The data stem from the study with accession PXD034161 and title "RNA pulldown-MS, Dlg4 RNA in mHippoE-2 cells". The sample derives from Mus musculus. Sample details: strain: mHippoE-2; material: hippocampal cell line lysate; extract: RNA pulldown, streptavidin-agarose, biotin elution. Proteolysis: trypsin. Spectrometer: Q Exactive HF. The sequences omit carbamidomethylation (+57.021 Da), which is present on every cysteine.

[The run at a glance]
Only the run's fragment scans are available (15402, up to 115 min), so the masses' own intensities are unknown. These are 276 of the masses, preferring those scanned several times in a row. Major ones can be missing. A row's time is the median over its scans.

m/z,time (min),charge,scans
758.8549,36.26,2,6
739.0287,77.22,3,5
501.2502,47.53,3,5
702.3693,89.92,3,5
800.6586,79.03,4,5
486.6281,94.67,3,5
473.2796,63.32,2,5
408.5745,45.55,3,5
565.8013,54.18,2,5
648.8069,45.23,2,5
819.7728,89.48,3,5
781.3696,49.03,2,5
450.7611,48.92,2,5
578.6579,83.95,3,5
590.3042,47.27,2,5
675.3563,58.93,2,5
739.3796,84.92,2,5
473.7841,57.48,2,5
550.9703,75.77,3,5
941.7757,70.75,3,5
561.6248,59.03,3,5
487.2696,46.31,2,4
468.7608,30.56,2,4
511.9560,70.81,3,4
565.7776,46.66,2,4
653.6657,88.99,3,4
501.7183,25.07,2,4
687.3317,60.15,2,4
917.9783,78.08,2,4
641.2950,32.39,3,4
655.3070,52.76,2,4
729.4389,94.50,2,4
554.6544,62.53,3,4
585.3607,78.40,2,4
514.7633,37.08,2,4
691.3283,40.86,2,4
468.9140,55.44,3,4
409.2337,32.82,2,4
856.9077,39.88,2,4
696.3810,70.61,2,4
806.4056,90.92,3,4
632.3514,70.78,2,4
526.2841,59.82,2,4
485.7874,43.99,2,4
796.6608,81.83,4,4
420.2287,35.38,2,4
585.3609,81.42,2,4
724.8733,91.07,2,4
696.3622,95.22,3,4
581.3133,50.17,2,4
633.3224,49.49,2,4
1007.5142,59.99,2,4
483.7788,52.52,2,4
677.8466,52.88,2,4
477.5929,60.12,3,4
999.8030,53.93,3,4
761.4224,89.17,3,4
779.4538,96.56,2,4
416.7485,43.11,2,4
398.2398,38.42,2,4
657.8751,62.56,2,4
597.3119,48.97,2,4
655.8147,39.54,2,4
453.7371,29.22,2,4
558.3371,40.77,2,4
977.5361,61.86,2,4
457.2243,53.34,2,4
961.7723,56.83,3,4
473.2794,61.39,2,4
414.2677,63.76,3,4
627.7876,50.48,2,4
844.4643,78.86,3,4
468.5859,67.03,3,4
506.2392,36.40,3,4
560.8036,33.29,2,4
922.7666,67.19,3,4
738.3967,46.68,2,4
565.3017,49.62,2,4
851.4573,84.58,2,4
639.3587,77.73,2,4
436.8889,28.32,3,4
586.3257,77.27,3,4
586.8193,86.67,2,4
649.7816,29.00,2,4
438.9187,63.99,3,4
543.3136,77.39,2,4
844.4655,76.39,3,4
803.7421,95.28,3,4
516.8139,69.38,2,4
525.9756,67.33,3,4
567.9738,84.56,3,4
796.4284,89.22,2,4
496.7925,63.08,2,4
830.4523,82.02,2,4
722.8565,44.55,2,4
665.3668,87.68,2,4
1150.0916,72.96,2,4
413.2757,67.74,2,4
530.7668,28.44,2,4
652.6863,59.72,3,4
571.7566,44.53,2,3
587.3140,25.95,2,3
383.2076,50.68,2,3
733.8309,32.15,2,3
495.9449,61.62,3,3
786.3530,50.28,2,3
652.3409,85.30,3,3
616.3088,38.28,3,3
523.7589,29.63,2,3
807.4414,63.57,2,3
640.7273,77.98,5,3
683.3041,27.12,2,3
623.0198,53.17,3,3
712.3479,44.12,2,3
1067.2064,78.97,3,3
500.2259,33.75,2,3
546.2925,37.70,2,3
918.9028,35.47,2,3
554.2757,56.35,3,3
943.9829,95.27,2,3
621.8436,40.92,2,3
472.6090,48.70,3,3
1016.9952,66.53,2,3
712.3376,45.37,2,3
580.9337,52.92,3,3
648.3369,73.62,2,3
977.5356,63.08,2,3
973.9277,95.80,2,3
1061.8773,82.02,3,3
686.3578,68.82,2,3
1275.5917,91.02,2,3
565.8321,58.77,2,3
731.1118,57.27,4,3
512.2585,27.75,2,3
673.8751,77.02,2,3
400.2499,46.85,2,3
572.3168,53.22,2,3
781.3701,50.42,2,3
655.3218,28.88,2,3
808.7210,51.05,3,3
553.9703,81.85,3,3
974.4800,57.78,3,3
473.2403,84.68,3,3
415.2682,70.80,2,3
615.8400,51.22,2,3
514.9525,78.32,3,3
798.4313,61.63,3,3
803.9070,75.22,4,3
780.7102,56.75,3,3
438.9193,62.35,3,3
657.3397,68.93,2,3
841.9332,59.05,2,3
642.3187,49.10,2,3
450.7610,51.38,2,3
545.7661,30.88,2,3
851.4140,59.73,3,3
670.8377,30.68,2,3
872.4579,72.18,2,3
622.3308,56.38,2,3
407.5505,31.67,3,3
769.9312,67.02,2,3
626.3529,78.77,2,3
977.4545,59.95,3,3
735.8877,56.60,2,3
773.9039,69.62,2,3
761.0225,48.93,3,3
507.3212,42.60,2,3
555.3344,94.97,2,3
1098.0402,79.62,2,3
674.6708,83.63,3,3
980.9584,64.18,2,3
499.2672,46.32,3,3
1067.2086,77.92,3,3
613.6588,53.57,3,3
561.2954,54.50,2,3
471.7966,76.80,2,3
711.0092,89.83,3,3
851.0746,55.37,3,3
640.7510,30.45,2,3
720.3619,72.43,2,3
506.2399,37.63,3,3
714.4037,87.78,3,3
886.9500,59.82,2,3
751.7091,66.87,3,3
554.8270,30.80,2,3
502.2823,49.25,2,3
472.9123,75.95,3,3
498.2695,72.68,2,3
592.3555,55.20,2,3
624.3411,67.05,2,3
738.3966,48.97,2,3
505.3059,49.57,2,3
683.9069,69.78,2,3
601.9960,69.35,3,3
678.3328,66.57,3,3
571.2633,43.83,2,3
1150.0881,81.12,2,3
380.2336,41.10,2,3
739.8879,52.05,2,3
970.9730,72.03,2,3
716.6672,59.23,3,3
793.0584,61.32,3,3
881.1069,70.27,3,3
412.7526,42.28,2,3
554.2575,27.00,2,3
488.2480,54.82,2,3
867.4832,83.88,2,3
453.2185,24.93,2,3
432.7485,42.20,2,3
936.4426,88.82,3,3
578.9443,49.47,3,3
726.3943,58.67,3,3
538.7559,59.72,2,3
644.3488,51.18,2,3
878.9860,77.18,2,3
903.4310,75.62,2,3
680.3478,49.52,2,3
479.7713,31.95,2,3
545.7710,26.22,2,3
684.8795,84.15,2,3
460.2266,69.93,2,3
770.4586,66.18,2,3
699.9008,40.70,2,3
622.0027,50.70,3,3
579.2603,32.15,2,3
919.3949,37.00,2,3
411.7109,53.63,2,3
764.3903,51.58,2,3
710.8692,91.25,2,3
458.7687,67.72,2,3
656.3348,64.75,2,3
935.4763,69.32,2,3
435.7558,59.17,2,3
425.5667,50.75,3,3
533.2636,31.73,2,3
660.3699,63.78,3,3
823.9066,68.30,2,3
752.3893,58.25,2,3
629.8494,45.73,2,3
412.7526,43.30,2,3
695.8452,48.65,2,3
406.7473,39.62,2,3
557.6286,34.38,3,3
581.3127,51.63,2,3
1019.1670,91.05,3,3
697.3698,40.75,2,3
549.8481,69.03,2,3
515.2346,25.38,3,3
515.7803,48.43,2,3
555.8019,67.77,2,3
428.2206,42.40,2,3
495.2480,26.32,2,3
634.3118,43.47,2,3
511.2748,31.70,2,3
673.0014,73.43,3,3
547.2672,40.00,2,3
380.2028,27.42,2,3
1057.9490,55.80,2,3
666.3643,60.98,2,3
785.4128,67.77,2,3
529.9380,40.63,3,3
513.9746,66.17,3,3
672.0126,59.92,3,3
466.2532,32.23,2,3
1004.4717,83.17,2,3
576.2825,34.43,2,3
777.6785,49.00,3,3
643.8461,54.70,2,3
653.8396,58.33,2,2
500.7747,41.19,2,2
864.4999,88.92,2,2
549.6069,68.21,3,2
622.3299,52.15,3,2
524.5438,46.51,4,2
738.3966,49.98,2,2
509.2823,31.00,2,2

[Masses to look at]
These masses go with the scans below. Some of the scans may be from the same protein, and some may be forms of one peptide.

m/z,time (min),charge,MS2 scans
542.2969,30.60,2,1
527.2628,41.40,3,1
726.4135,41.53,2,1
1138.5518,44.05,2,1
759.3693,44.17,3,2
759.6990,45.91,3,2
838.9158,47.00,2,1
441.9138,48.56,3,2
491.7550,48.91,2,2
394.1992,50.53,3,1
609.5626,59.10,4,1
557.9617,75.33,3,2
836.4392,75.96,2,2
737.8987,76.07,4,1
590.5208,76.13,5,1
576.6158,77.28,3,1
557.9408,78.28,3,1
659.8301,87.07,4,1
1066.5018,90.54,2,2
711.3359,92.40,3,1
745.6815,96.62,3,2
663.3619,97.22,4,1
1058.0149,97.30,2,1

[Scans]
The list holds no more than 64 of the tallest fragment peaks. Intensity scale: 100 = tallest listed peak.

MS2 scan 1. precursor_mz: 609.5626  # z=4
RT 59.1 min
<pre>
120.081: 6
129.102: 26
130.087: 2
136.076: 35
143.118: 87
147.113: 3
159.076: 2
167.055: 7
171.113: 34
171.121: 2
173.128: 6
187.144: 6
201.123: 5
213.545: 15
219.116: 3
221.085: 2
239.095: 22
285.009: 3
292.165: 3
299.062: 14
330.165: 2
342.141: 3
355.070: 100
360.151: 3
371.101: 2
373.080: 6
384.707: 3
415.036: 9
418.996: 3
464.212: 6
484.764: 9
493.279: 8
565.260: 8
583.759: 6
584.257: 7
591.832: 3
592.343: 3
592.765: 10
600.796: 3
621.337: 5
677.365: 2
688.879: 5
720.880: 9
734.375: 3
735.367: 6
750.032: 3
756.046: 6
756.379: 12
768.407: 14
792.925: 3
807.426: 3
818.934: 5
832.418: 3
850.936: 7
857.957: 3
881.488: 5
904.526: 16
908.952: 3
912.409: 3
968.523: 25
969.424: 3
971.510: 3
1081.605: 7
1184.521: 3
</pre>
Rank 1: AVTGYKDPYSGNTISLFQAM[Oxidation]KK
Est. probability: 99%
Source protein: Plectin (Plec, Q9QXS1)
Assigned peaks:
y1: 147.113
y4: 493.279
y5: 621.337
y6: 768.407
y6²⁺: 384.707
y7: 881.488
y8: 968.523
y8²⁺: 484.764
y9: 1081.605
y10²⁺: 591.832
y12²⁺: 677.365
y13²⁺: 720.880
y15²⁺: 850.936
b2: 171.113
b7: 735.367
b8: 832.418
y1-H2O: 129.102
y1-NH3: 130.087
y8-CH4SO: 904.526
y13-CH4SO²⁺: 688.879
y15-CH4SO²⁺: 818.934
a2: 143.118
internal-TG: 159.076
internal-VT-CO: 173.128
internal-VT: 201.123
internal-YK: 292.165
internal-SGNT: 360.151
internal-GYKD: 464.212
imm(F): 120.081
imm(Y): 136.076

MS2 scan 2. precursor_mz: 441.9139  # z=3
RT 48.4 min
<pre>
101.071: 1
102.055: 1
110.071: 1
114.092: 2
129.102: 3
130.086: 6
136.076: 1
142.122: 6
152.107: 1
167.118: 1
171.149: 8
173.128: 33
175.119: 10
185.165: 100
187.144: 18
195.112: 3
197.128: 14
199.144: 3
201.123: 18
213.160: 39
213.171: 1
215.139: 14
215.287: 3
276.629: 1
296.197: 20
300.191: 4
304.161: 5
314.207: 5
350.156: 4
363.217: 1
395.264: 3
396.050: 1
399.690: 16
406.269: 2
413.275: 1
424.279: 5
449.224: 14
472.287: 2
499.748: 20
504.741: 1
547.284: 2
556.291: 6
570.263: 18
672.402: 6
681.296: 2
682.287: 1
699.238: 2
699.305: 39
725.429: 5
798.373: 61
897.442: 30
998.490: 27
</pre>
Rank 1: IVITVVEEHER
Est. probability: 99%
Source protein: Plectin (Plec, Q9QXS1)
Assigned peaks:
y1: 175.119
y2: 304.161
y4: 570.263
y5: 699.305
y5²⁺: 350.156
y6: 798.373
y6²⁺: 399.690
y7: 897.442
y7²⁺: 449.224
y8: 998.490
y8²⁺: 499.748
y9²⁺: 556.291
b2: 213.160
y4-H2O²⁺: 276.629
y5-H2O: 681.296
y9-H2O²⁺: 547.284
a2: 185.165
internal-VV-CO: 171.149
internal-TV-CO: 173.128
internal-IT-CO: 187.144
internal-IT-H2O: 197.128
internal-VV: 199.144
internal-TV: 201.123
internal-IT: 215.139
internal-VIT-H2O: 296.197
internal-TVV: 300.191
internal-VIT: 314.207
internal-VITV: 413.275
imm(E): 102.055
imm(H): 110.071

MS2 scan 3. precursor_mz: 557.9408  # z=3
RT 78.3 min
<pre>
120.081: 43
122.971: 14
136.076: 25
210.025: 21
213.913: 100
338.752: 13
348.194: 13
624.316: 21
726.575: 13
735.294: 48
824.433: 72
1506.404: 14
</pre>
Rank 1: DPYSGNTISLFQAMK
Est. probability: 60%
Source protein: Plectin (Plec, Q9QXS1), if the peptide is right
Assigned peaks:
y5: 624.316
y7: 824.433
b7: 735.294
internal-SLF: 348.194
imm(F): 120.081
imm(Y): 136.076

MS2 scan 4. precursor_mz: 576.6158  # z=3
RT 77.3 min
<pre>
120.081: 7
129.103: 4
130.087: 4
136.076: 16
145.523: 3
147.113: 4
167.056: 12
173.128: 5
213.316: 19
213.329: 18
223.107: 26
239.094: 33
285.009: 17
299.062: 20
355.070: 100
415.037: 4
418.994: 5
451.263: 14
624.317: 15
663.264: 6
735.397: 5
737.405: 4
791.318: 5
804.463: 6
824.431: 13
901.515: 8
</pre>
Rank 1: DPYTGEQISLFQAMK
Est. probability: 90%
Source protein: Plectin (Plec, Q9QXS1)
Assigned peaks:
y1: 147.113
y5: 624.317
y6: 737.405
y7: 824.431
b6: 663.264
b7: 791.318
y1-H2O: 129.103
y1-NH3: 130.087
imm(F): 120.081
imm(Y): 136.076

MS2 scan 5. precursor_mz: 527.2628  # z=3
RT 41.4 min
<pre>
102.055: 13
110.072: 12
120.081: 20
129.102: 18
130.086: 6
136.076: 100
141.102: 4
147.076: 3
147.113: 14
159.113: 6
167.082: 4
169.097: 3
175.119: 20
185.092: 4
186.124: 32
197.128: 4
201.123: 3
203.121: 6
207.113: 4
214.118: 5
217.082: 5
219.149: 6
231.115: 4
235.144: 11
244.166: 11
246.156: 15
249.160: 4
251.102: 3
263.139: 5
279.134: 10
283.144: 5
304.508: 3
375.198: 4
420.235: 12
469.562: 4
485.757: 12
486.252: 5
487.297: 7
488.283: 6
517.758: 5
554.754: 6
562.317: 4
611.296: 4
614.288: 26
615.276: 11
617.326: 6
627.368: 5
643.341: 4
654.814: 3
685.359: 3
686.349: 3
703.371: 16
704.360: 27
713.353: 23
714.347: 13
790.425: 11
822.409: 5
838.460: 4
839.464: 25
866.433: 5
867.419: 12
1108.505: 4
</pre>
Rank 1: ARQEEVYSELQ[Deamidated]AR
Est. probability: 99%
Source protein: Plectin (Plec, Q9QXS1)
Assigned peaks:
y1: 175.119
y2: 246.156
y3: 375.198
y4: 488.283
y5: 617.326
y6: 704.360
y7: 867.419
b5: 614.288
b6: 713.353
y6-H2O: 686.349
a6: 685.359
imm(E): 102.055
imm(Y): 136.076

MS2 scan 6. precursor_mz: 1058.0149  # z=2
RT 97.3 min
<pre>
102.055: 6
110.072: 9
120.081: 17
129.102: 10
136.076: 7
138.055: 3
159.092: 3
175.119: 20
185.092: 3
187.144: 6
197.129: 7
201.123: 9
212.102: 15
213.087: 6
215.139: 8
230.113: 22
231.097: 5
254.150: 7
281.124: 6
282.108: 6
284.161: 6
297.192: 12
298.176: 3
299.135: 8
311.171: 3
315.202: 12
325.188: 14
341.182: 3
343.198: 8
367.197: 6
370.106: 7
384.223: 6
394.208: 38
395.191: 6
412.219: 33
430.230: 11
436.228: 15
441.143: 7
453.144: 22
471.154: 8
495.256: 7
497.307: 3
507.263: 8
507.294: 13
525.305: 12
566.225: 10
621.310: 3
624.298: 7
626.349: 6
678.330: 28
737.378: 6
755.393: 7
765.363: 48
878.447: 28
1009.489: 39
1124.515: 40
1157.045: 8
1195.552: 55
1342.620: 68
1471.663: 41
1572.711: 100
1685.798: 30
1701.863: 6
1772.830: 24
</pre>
Rank 1: AGTLSITEFADMLSGNAGGFR
Est. probability: 99%
Source protein: Plectin (Plec, Q9QXS1)
Assigned peaks:
y1: 175.119
y4: 436.228
y5: 507.263
y6: 621.310
y7: 678.330
y8: 765.363
y9: 878.447
y10: 1009.489
y11: 1124.515
y12: 1195.552
y13: 1342.620
y14: 1471.663
y15: 1572.711
y16: 1685.798
y17: 1772.830
b3: 230.113
b4: 343.198
b5: 430.230
b3-H2O: 212.102
b4-H2O: 325.188
b5-H2O: 412.219
b6-H2O: 525.305
b7-H2O: 626.349
b8-H2O: 755.393
a4: 315.202
internal-TL-CO: 187.144
internal-TL-H2O: 197.129
internal-LS: 201.123
internal-TE-H2O: 213.087
internal-TL: 215.139
internal-TE: 231.097
imm(E): 102.055
imm(F): 120.081

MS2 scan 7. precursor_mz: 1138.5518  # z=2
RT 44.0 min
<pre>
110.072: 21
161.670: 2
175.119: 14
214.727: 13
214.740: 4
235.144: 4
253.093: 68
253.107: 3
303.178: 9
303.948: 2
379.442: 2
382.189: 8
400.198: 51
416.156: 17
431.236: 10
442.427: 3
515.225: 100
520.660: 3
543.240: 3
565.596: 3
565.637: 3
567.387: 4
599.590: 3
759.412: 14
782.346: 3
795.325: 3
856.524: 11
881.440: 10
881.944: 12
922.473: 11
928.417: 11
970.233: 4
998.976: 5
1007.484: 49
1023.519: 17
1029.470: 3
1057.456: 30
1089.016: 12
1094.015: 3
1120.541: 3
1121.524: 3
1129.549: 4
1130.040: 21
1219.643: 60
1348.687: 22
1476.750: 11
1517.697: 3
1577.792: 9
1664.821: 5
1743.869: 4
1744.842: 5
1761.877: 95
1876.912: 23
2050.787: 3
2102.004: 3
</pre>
Rank 1: VYHDPSTQEPVTYSQLQQR
Est. probability: 99%
Source protein: Plectin (Plec, Q9QXS1)
Assigned peaks:
y1: 175.119
y2: 303.178
y3: 431.236
y6: 759.412
y7: 922.473
y8: 1023.519
y10: 1219.643
y11: 1348.687
y12: 1476.750
y13: 1577.792
y14: 1664.821
y15: 1761.877
y15²⁺: 881.440
y16: 1876.912
y17²⁺: 1007.484
y18²⁺: 1089.016
b3: 400.198
b4: 515.225
b8: 928.417
b9: 1057.456
b13: 1517.697
y15-H2O: 1743.869
y15-NH3: 1744.842
y17-NH3²⁺: 998.976
b3-H2O: 382.189
b7-H2O: 782.346
a2: 235.144
a9: 1029.470
precursor-H2O²⁺: 1129.549
precursor-NH3²⁺: 1130.040
internal-HD: 253.093
internal-YHD: 416.156
internal-PSTQE: 543.240
imm(H): 110.072
y15²⁺ 13C: 881.944

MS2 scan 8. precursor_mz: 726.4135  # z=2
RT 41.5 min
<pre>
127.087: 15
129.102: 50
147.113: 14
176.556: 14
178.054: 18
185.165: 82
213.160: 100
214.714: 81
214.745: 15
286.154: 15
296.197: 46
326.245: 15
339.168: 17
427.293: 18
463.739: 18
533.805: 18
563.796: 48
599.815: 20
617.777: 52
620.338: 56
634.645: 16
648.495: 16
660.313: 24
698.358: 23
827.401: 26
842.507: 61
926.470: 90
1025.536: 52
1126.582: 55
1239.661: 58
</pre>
Against scan 2, this peptide measures about 128.09 Da heavier. The peaks in common include scan 2's b2. Shifted by that mass, divided by the ion's charge: scan 2's y4 to 698.358 (y5 here), y5 to 827.401 (y6 here), y6 to 926.470 (y7 here), y6²⁺ to 463.739 (y7²⁺ here), y7 to 1025.536 (y8 here).
Rank 1: IVITVVEEHERK
Est. probability: 99%
Source protein: Plectin (Plec, Q9QXS1)
Assigned peaks:
y1: 147.113
y5: 698.358
y6: 827.401
y7: 926.470
y7²⁺: 463.739
y8: 1025.536
y9: 1126.582
y9²⁺: 563.796
y10: 1239.661
y10²⁺: 620.338
b2: 213.160
b3: 326.245
b4: 427.293
y1-H2O: 129.102
a2: 185.165

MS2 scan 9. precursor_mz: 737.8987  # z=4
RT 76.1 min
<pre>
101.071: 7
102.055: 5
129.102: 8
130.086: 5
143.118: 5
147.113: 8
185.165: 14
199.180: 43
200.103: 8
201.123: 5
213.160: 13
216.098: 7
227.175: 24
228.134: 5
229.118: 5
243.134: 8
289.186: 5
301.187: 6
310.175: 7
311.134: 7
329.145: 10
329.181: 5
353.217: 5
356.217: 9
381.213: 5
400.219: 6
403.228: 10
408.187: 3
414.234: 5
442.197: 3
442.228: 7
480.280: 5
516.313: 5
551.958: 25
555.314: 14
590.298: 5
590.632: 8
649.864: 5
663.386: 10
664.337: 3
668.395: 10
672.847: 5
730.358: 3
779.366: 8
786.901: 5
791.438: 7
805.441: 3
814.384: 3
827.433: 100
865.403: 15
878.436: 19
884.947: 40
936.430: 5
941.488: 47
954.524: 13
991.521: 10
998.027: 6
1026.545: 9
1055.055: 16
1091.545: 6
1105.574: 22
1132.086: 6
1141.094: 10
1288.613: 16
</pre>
Rank 1: LLEAQIATGGIIDPEESHRLPVEVAYK
Est. probability: 99%
Source protein: Plectin (Plec, Q9QXS1)
Assigned peaks:
y1: 147.113
y2: 310.175
y3: 381.213
y4: 480.280
y7: 805.441
y7²⁺: 403.228
y11²⁺: 649.864
y14²⁺: 827.433
y14³⁺: 551.958
y15²⁺: 884.947
y15³⁺: 590.298
y16²⁺: 941.488
y17²⁺: 998.027
y18²⁺: 1026.545
y19²⁺: 1055.055
y20²⁺: 1105.574
y21²⁺: 1141.094
b2: 227.175
b3: 356.217
b5: 555.314
b6: 668.395
b10: 954.524
y1-H2O: 129.102
y1-NH3: 130.086
y21-H2O²⁺: 1132.086
a2: 199.180
internal-AQ: 200.103
internal-ID-CO: 201.123
internal-TGG: 216.098
internal-GGI: 228.134
internal-ID: 229.118
internal-LE: 243.134
internal-EAQ-H2O: 311.134
internal-EAQ: 329.145
internal-TGGI: 329.181
internal-QIAT: 414.234
internal-LEAQ: 442.228
imm(Q): 101.071
imm(E): 102.055
y15³⁺ 13C: 590.632

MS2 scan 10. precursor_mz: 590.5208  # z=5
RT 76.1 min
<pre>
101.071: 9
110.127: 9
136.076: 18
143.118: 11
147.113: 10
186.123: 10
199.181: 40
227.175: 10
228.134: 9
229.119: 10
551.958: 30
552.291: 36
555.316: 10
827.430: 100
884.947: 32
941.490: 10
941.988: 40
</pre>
Same neutral mass as scan 9, at another charge and at about the same time. Recurring here: scan 9's b2, b5, y1, y14²⁺, y14³⁺, y15²⁺ and y16²⁺.
Rank 1: LLEAQIATGGIIDPEESHRLPVEVAYK
Est. probability: 60%
Source protein: Plectin (Plec, Q9QXS1), if the peptide is right
Assigned peaks:
y1: 147.113
y14²⁺: 827.430
y14³⁺: 551.958
y15²⁺: 884.947
y16²⁺: 941.490
b2: 227.175
b5: 555.316
a2: 199.181
internal-GGI: 228.134
internal-ID: 229.119
imm(Q): 101.071
imm(Y): 136.076
y14³⁺ 13C: 552.291

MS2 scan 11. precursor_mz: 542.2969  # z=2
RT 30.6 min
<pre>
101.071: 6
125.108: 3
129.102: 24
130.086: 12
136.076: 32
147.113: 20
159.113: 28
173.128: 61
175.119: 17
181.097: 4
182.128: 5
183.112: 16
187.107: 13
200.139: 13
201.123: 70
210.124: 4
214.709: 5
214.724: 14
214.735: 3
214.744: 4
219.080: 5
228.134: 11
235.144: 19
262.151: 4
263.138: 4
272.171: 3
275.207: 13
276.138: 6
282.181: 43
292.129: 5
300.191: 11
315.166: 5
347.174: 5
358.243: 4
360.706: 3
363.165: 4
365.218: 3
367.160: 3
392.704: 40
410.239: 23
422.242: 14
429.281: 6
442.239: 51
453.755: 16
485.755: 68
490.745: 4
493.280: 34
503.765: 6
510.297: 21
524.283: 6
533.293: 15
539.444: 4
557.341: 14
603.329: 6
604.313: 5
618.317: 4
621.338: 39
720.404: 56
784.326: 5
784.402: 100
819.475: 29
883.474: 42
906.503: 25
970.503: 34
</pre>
Rank 1: LSVYQAM[Oxidation]KK
Est. probability: 99%
Source protein: Plectin (Plec, Q9QXS1)
Assigned peaks:
y1: 147.113
y2: 275.207
y3: 422.242
y4: 493.280
y5: 621.338
y6: 784.402
y6²⁺: 392.704
y7: 883.474
y7²⁺: 442.239
y8: 970.503
y8²⁺: 485.755
b2: 201.123
b3: 300.191
y1-H2O: 129.102
y1-NH3: 130.086
y3-CH4SO: 358.243
y4-CH4SO: 429.281
y5-CH4SO: 557.341
y5-NH3: 604.313
y6-CH4SO: 720.404
y6-CH4SO²⁺: 360.706
y7-CH4SO: 819.475
y7-CH4SO²⁺: 410.239
y8-CH4SO: 906.503
y8-CH4SO²⁺: 453.755
b2-H2O: 183.112
b3-H2O: 282.181
a2: 173.128
precursor-CH4SO²⁺: 510.297
precursor-H2O²⁺: 533.293
internal-SV-CO: 159.113
internal-SV: 187.107
internal-AM[Oxidation]: 219.080
internal-VY-CO: 235.144
internal-VY: 263.138
internal-M[Oxidation]K: 276.138
internal-YQ: 292.129
internal-AM[Oxidation]K: 347.174
internal-YQA: 363.165
imm(Q): 101.071
imm(Y): 136.076

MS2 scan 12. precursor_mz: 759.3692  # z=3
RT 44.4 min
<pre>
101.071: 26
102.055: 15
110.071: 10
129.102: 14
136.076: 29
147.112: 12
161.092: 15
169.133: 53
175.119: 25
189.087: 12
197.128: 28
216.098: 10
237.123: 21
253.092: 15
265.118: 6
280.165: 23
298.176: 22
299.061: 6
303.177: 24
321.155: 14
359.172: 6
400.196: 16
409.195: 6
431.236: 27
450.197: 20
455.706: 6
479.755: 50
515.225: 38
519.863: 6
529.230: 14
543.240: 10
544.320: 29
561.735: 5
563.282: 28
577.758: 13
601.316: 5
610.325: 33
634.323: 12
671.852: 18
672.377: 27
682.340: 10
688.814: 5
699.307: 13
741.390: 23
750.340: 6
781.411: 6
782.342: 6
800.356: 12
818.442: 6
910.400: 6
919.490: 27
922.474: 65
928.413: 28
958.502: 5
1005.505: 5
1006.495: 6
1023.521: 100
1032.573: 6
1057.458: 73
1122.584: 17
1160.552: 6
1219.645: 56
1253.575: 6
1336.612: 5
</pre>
The same neutral mass as scan 7, in a different charge state and at about the same time. The peaks in common include that scan's b8, b9, y1, y2, y3, y7, y8 and y10.
Rank 1: VYHDPSTQEPVTYSQLQQR
Est. probability: 99%
Source protein: Plectin (Plec, Q9QXS1)
Assigned peaks:
y1: 175.119
y2: 303.177
y3: 431.236
y4: 544.320
y5: 672.377
y7: 922.474
y8: 1023.521
y9: 1122.584
y10: 1219.645
y10²⁺: 610.325
b3: 400.196
b4: 515.225
b6: 699.307
b7: 800.356
b8: 928.413
b9: 1057.458
b9²⁺: 529.230
b10²⁺: 577.758
b11: 1253.575
y8-H2O: 1005.505
y8-NH3: 1006.495
y10-H2O²⁺: 601.316
b7-H2O: 782.342
b8-H2O: 910.400
b8-H2O²⁺: 455.706
b12-H2O: 1336.612
b13-H2O²⁺: 750.340
internal-ST-CO: 161.092
internal-PV-CO: 169.133
internal-ST: 189.087
internal-PV: 197.128
internal-SQ: 216.098
internal-TY-CO: 237.123
internal-HD: 253.092
internal-TY: 265.118
internal-PVT-H2O: 280.165
internal-PVT: 298.176
internal-PSTQE: 543.240
imm(Q): 101.071
imm(E): 102.055
imm(H): 110.071
imm(Y): 136.076

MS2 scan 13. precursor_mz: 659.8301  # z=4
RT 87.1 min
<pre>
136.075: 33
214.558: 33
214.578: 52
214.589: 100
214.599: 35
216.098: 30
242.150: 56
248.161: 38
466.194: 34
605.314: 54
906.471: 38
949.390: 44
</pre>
Rank 1: SQVM[Oxidation]DEATALQLQEGLTSIEEVTK
Est. probability: 60%
Source protein: Plectin (Plec, Q9QXS1), if the peptide is right
Assigned peaks:
y2: 248.161
y5: 605.314
y8: 906.471
b2: 216.098
b9: 949.390

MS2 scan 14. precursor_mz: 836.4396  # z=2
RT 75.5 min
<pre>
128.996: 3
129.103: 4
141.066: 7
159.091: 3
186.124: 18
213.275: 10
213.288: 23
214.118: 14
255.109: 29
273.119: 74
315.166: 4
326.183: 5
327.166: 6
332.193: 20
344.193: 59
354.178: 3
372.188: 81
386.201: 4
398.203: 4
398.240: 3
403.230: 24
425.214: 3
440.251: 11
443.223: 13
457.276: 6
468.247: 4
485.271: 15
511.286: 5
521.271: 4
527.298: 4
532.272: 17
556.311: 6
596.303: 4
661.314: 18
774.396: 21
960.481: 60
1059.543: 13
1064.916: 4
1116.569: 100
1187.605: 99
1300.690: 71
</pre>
Rank 1: GTNVIAGVWLEEAGQK
Est. probability: 99%
Source protein: Plectin (Plec, Q9QXS1)
Assigned peaks:
y3: 332.193
y4: 403.230
y5: 532.272
y6: 661.314
y7: 774.396
y8: 960.481
y9: 1059.543
y10: 1116.569
y11: 1187.605
y12: 1300.690
b3: 273.119
b4: 372.188
b5: 485.271
b6: 556.311
y1-H2O: 129.103
y3-NH3: 315.166
y4-NH3: 386.201
y9-H2O²⁺: 521.271
b2-H2O: 141.066
b3-H2O: 255.109
b4-H2O: 354.178
b5-NH3: 468.247
b7-NH3: 596.303
a4: 344.193
a5: 457.276
internal-NV-CO: 186.124
internal-NV: 214.118
internal-NVIA: 398.240
imm(W): 159.091

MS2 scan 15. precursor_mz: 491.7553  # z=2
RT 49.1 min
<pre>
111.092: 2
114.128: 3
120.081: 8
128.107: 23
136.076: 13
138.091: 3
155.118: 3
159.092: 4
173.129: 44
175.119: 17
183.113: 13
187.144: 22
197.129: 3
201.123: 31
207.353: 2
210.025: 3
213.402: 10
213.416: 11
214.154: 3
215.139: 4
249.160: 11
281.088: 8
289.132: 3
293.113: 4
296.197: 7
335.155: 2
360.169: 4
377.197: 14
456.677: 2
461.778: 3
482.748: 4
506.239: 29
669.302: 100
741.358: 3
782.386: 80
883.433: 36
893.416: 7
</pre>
Rank 1: VTIYEAMR
Est. probability: 99%
Source protein: Plectin (Plec, Q9QXS1)
Assigned peaks:
y1: 175.119
y3: 377.197
y4: 506.239
y5: 669.302
y5²⁺: 335.155
y6: 782.386
y7: 883.433
b2: 201.123
y2-NH3: 289.132
y3-NH3: 360.169
b2-H2O: 183.113
b3-H2O: 296.197
a2: 173.129
precursor-H2O²⁺: 482.748
internal-TI-CO: 187.144
internal-TI-H2O: 197.129
internal-TI: 215.139
internal-YE: 293.113
imm(Y): 136.076

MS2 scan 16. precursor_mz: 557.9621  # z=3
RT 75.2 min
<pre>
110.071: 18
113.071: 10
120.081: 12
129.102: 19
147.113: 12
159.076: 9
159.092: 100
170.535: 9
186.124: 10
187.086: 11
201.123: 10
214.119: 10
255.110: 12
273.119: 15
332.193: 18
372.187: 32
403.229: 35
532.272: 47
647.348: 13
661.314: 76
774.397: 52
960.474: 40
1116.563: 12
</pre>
The same neutral mass as scan 14, in a different charge state and at about the same time. Recurring here: scan 14's b4, y3, y4, y5, y6, y7, y8 and y10.
Rank 1: GTNVIAGVWLEEAGQK
Est. probability: 99%
Source protein: Plectin (Plec, Q9QXS1)
Assigned peaks:
y1: 147.113
y3: 332.193
y4: 403.229
y5: 532.272
y6: 661.314
y7: 774.397
y8: 960.474
y10: 1116.563
b2: 159.076
b3: 273.119
b4: 372.187
y1-H2O: 129.102
b3-H2O: 255.110
internal-NV-CO: 186.124
internal-NV: 214.119
imm(W): 159.092

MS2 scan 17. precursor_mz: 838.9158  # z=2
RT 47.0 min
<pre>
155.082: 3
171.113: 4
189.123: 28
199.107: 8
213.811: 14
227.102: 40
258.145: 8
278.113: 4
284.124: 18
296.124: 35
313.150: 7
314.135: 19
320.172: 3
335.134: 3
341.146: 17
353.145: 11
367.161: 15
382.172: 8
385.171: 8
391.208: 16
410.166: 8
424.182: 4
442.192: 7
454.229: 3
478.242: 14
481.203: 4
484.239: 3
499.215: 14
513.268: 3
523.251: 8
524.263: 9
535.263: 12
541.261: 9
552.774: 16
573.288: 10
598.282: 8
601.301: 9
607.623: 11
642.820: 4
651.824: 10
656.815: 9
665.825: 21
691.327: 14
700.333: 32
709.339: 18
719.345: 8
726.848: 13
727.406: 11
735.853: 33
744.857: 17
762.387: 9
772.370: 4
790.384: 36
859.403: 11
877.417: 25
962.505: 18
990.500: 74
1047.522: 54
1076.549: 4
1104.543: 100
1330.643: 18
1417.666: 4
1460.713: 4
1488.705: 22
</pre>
Rank 1: RYASGPSASLGGPESAVA
Est. probability: 99%
Source protein: Plectin (Plec, Q9QXS1)
Assigned peaks:
y2: 189.123
y6: 573.288
b2: 320.172
b3: 391.208
b4: 478.242
b5: 535.263
b7: 719.345
b8: 790.384
b9: 877.417
b10: 990.500
b11: 1047.522
b11²⁺: 524.263
b12: 1104.543
b12²⁺: 552.774
b13²⁺: 601.301
b14: 1330.643
b14²⁺: 665.825
b15: 1417.666
b15²⁺: 709.339
b16: 1488.705
b16²⁺: 744.857
y2-H2O: 171.113
b8-H2O: 772.370
b9-H2O: 859.403
b14-H2O²⁺: 656.815
b15-H2O²⁺: 700.333
b16-H2O²⁺: 735.853
a8: 762.387
a10: 962.505
a12: 1076.549
a16: 1460.713
internal-GP: 155.082
internal-PE-CO: 199.107
internal-PE: 227.102
internal-SLG: 258.145
internal-GPE: 284.124
internal-PES-H2O: 296.124
internal-ASGP: 313.150
internal-PES: 314.135
internal-GGPE: 341.146
internal-PESA: 385.171
internal-PESAV: 484.239
internal-PSASLG: 513.268

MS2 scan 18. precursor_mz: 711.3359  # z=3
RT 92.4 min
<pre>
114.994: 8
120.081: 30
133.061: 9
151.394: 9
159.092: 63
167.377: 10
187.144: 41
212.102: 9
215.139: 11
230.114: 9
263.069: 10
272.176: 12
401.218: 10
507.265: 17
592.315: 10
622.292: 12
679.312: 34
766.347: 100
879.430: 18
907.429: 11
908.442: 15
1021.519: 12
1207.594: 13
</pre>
Rank 1: AGTLSITEFADM[Oxidation]LSGN[Deamidated]AGGFR
Est. probability: 90%
Source protein: Plectin (Plec, Q9QXS1)
Assigned peaks:
y5: 507.265
y6: 622.292
y7: 679.312
y8: 766.347
y9: 879.430
b3: 230.114
b3-H2O: 212.102
internal-TL-CO: 187.144
internal-TL: 215.139
internal-DM[Oxidation]: 263.069
imm(F): 120.081

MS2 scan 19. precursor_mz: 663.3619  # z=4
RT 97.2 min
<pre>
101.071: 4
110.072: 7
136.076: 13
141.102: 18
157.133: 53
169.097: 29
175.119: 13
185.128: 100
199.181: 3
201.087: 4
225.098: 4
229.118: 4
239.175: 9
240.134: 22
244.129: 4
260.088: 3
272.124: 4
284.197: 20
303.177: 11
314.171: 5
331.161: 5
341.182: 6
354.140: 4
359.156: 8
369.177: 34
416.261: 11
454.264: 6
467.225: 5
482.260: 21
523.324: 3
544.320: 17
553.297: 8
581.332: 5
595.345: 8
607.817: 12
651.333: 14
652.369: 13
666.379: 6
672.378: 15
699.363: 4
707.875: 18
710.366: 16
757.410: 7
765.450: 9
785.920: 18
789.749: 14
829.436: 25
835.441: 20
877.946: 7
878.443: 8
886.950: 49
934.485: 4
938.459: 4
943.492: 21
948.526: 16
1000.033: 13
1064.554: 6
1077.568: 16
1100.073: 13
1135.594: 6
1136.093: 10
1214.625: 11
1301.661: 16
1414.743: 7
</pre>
Rank 1: ALVPAAELLDSGVISHELYQQLQR
Est. probability: 99%
Source protein: Plectin (Plec, Q9QXS1)
Assigned peaks:
y1: 175.119
y2: 303.177
y3: 416.261
y4: 544.320
y5: 672.378
y6: 835.441
y7: 948.526
y8: 1077.568
y9: 1214.625
y9²⁺: 607.817
y10: 1301.661
y10²⁺: 651.333
y11: 1414.743
y11²⁺: 707.875
y12²⁺: 757.410
y13²⁺: 785.920
y14²⁺: 829.436
y14³⁺: 553.297
y15²⁺: 886.950
y16²⁺: 943.492
y17²⁺: 1000.033
y18²⁺: 1064.554
y19²⁺: 1100.073
y20²⁺: 1135.594
y21³⁺: 789.749
b2: 185.128
b3: 284.197
b6: 523.324
b7: 652.369
b8: 765.450
y11-NH3²⁺: 699.363
y15-H2O²⁺: 877.946
y15-NH3²⁺: 878.443
y16-H2O²⁺: 934.485
a2: 157.133
internal-PA-CO: 141.102
internal-PA: 169.097
internal-AE: 201.087
internal-SH: 225.098
internal-LD: 229.118
internal-PAA: 240.134
internal-SGV: 244.129
internal-DSG: 260.088
internal-AAE: 272.124
internal-AEL: 314.171
internal-SHE: 354.140
internal-DSGV: 359.156
internal-PAAE: 369.177
internal-ISHE: 467.225
internal-PAAEL: 482.260
internal-PAAELL: 595.345
imm(Q): 101.071
imm(H): 110.072
imm(Y): 136.076
y20²⁺ 13C: 1136.093

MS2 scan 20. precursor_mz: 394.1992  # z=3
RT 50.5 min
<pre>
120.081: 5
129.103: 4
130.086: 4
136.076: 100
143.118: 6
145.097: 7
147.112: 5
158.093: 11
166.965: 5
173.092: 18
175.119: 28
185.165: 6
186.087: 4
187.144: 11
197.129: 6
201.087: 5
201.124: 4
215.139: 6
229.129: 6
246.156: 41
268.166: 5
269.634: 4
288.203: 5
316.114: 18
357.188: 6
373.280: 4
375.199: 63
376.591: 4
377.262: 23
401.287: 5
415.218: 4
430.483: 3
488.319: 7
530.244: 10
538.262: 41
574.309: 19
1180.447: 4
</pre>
Rank 1: LTAEDLYEAR
Est. probability: 99%
Source protein: Plectin (Plec, Q9QXS1)
Assigned peaks:
y1: 175.119
y2: 246.156
y3: 375.199
y4: 538.262
y4²⁺: 269.634
b2: 215.139
b4: 415.218
b5: 530.244
y1-NH3: 158.093
y2-NH3: 229.129
y3-H2O: 357.188
b2-H2O: 197.129
b3-H2O: 268.166
a2: 187.144
internal-TA-CO: 145.097
internal-TA: 173.092
internal-AE: 201.087
internal-AED: 316.114
imm(Y): 136.076

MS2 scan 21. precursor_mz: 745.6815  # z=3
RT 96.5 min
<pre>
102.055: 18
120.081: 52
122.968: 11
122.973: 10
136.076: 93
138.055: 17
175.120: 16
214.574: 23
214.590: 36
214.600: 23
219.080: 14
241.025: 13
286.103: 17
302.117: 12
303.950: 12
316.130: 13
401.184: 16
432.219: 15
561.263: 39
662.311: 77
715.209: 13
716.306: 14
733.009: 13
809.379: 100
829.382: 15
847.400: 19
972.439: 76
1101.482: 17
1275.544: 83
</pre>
Rank 1: AM[Oxidation]TVWELISSEYFTEEQR
Est. probability: 99%
Source protein: Plectin (Plec, Q9QXS1)
Assigned peaks:
y1: 175.120
y3: 432.219
y4: 561.263
y5: 662.311
y6: 809.379
y7: 972.439
y8: 1101.482
y10: 1275.544
b2: 219.080
b7: 847.400
b3-H2O: 302.117
b4-H2O: 401.184
b6-H2O: 716.306
b7-H2O: 829.382
internal-WE: 316.130
imm(E): 102.055
imm(F): 120.081
imm(Y): 136.076

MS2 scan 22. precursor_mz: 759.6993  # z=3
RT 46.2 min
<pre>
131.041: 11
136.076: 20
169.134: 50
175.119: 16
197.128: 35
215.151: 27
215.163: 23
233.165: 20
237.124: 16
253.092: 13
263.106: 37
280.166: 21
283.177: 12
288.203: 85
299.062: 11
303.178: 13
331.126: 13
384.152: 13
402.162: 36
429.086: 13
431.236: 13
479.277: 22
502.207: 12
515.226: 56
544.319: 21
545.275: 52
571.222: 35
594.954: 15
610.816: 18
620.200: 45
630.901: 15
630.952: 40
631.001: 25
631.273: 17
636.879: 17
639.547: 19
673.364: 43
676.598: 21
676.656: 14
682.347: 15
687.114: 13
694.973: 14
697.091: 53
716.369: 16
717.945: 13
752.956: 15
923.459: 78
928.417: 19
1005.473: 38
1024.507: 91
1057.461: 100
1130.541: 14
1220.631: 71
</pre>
Relative to scan 7, this peptide measures about 0.99 Da heavier. Shared peaks include that scan's b4, b8, b9, y1, y2 and y3. Shifted by that mass: that scan's y7 to 923.459, y8 to 1024.507, y10 to 1220.631.
Rank 1: VYHDPSTQEPVTYSQ[Deamidated]LQQR
Est. probability: 98%
Source protein: Plectin (Plec, Q9QXS1)
Assigned peaks:
y1: 175.119
y2: 303.178
y3: 431.236
y4: 544.319
y5: 673.364
y7: 923.459
y8: 1024.507
y10: 1220.631
y10²⁺: 610.816
b4: 515.226
b8: 928.417
b9: 1057.461
imm(Y): 136.076

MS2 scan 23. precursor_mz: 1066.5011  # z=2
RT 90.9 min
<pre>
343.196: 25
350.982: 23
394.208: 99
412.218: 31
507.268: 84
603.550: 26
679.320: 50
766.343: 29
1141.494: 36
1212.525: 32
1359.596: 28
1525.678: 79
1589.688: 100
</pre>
The same neutral mass as scan 18, in a different charge state, but 2 min earlier. Recurring here: that scan's y5, y7 and y8.
Rank 1: AGTLSITEFADM[Oxidation]LSGN[Deamidated]AGGFR
Est. probability: 90%
Source protein: Plectin (Plec, Q9QXS1)
Assigned peaks:
y5: 507.268
y7: 679.320
y8: 766.343
y11: 1141.494
y12: 1212.525
y13: 1359.596
y15: 1589.688
b4: 343.196
b5-H2O: 412.218

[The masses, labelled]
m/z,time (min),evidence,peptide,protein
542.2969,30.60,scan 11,LSVYQAM[Oxidation]KK,Plec
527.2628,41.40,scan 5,ARQEEVYSELQ[Deamidated]AR,Plec
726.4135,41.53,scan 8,IVITVVEEHERK,Plec
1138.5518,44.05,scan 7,VYHDPSTQEPVTYSQLQQR,Plec
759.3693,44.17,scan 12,VYHDPSTQEPVTYSQLQQR,Plec
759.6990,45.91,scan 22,VYHDPSTQEPVTYSQ[Deamidated]LQQR,Plec
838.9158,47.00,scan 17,RYASGPSASLGGPESAVA,Plec
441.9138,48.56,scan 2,IVITVVEEHER,Plec
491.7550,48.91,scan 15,VTIYEAMR,Plec
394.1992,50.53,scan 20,LTAEDLYEAR,Plec
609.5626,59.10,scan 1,AVTGYKDPYSGNTISLFQAM[Oxidation]KK,Plec
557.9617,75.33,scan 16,GTNVIAGVWLEEAGQK,Plec
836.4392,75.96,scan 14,GTNVIAGVWLEEAGQK,Plec
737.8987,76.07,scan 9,LLEAQIATGGIIDPEESHRLPVEVAYK,Plec
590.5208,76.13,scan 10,LLEAQIATGGIIDPEESHRLPVEVAYK (uncertain),"Plec, if the peptide is right"
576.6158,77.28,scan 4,DPYTGEQISLFQAMK,Plec
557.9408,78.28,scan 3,DPYSGNTISLFQAMK (uncertain),"Plec, if the peptide is right"
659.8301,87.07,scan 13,SQVM[Oxidation]DEATALQLQEGLTSIEEVTK (uncertain),"Plec, if the peptide is right"
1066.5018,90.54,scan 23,AGTLSITEFADM[Oxidation]LSGN[Deamidated]AGGFR,Plec
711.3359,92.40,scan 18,AGTLSITEFADM[Oxidation]LSGN[Deamidated]AGGFR,Plec
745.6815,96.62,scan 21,AM[Oxidation]TVWELISSEYFTEEQR,Plec
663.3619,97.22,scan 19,ALVPAAELLDSGVISHELYQQLQR,Plec
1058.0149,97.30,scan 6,AGTLSITEFADMLSGNAGGFR,Plec

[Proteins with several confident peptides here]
- Scans 1, 2, 4, 5, 6, 7, 8, 9, 11, 12, 14, 15, 16, 17, 18, 19, 20, 21, 22 and 23: 15 peptides of Plectin (Plec, Q9QXS1). These scans cover residues 2923-2937, 3102-3113, 3123-3146, 3166-3181, 3324-3342, 3363-3375, 3394-3411, 3513-3520, 3576-3597, 3791-3800, 4091-4099, 4186-4212, 4368-4388 and 4674-4691 of its 4691 residues. Scans 3, 10 and 13 may belong here too.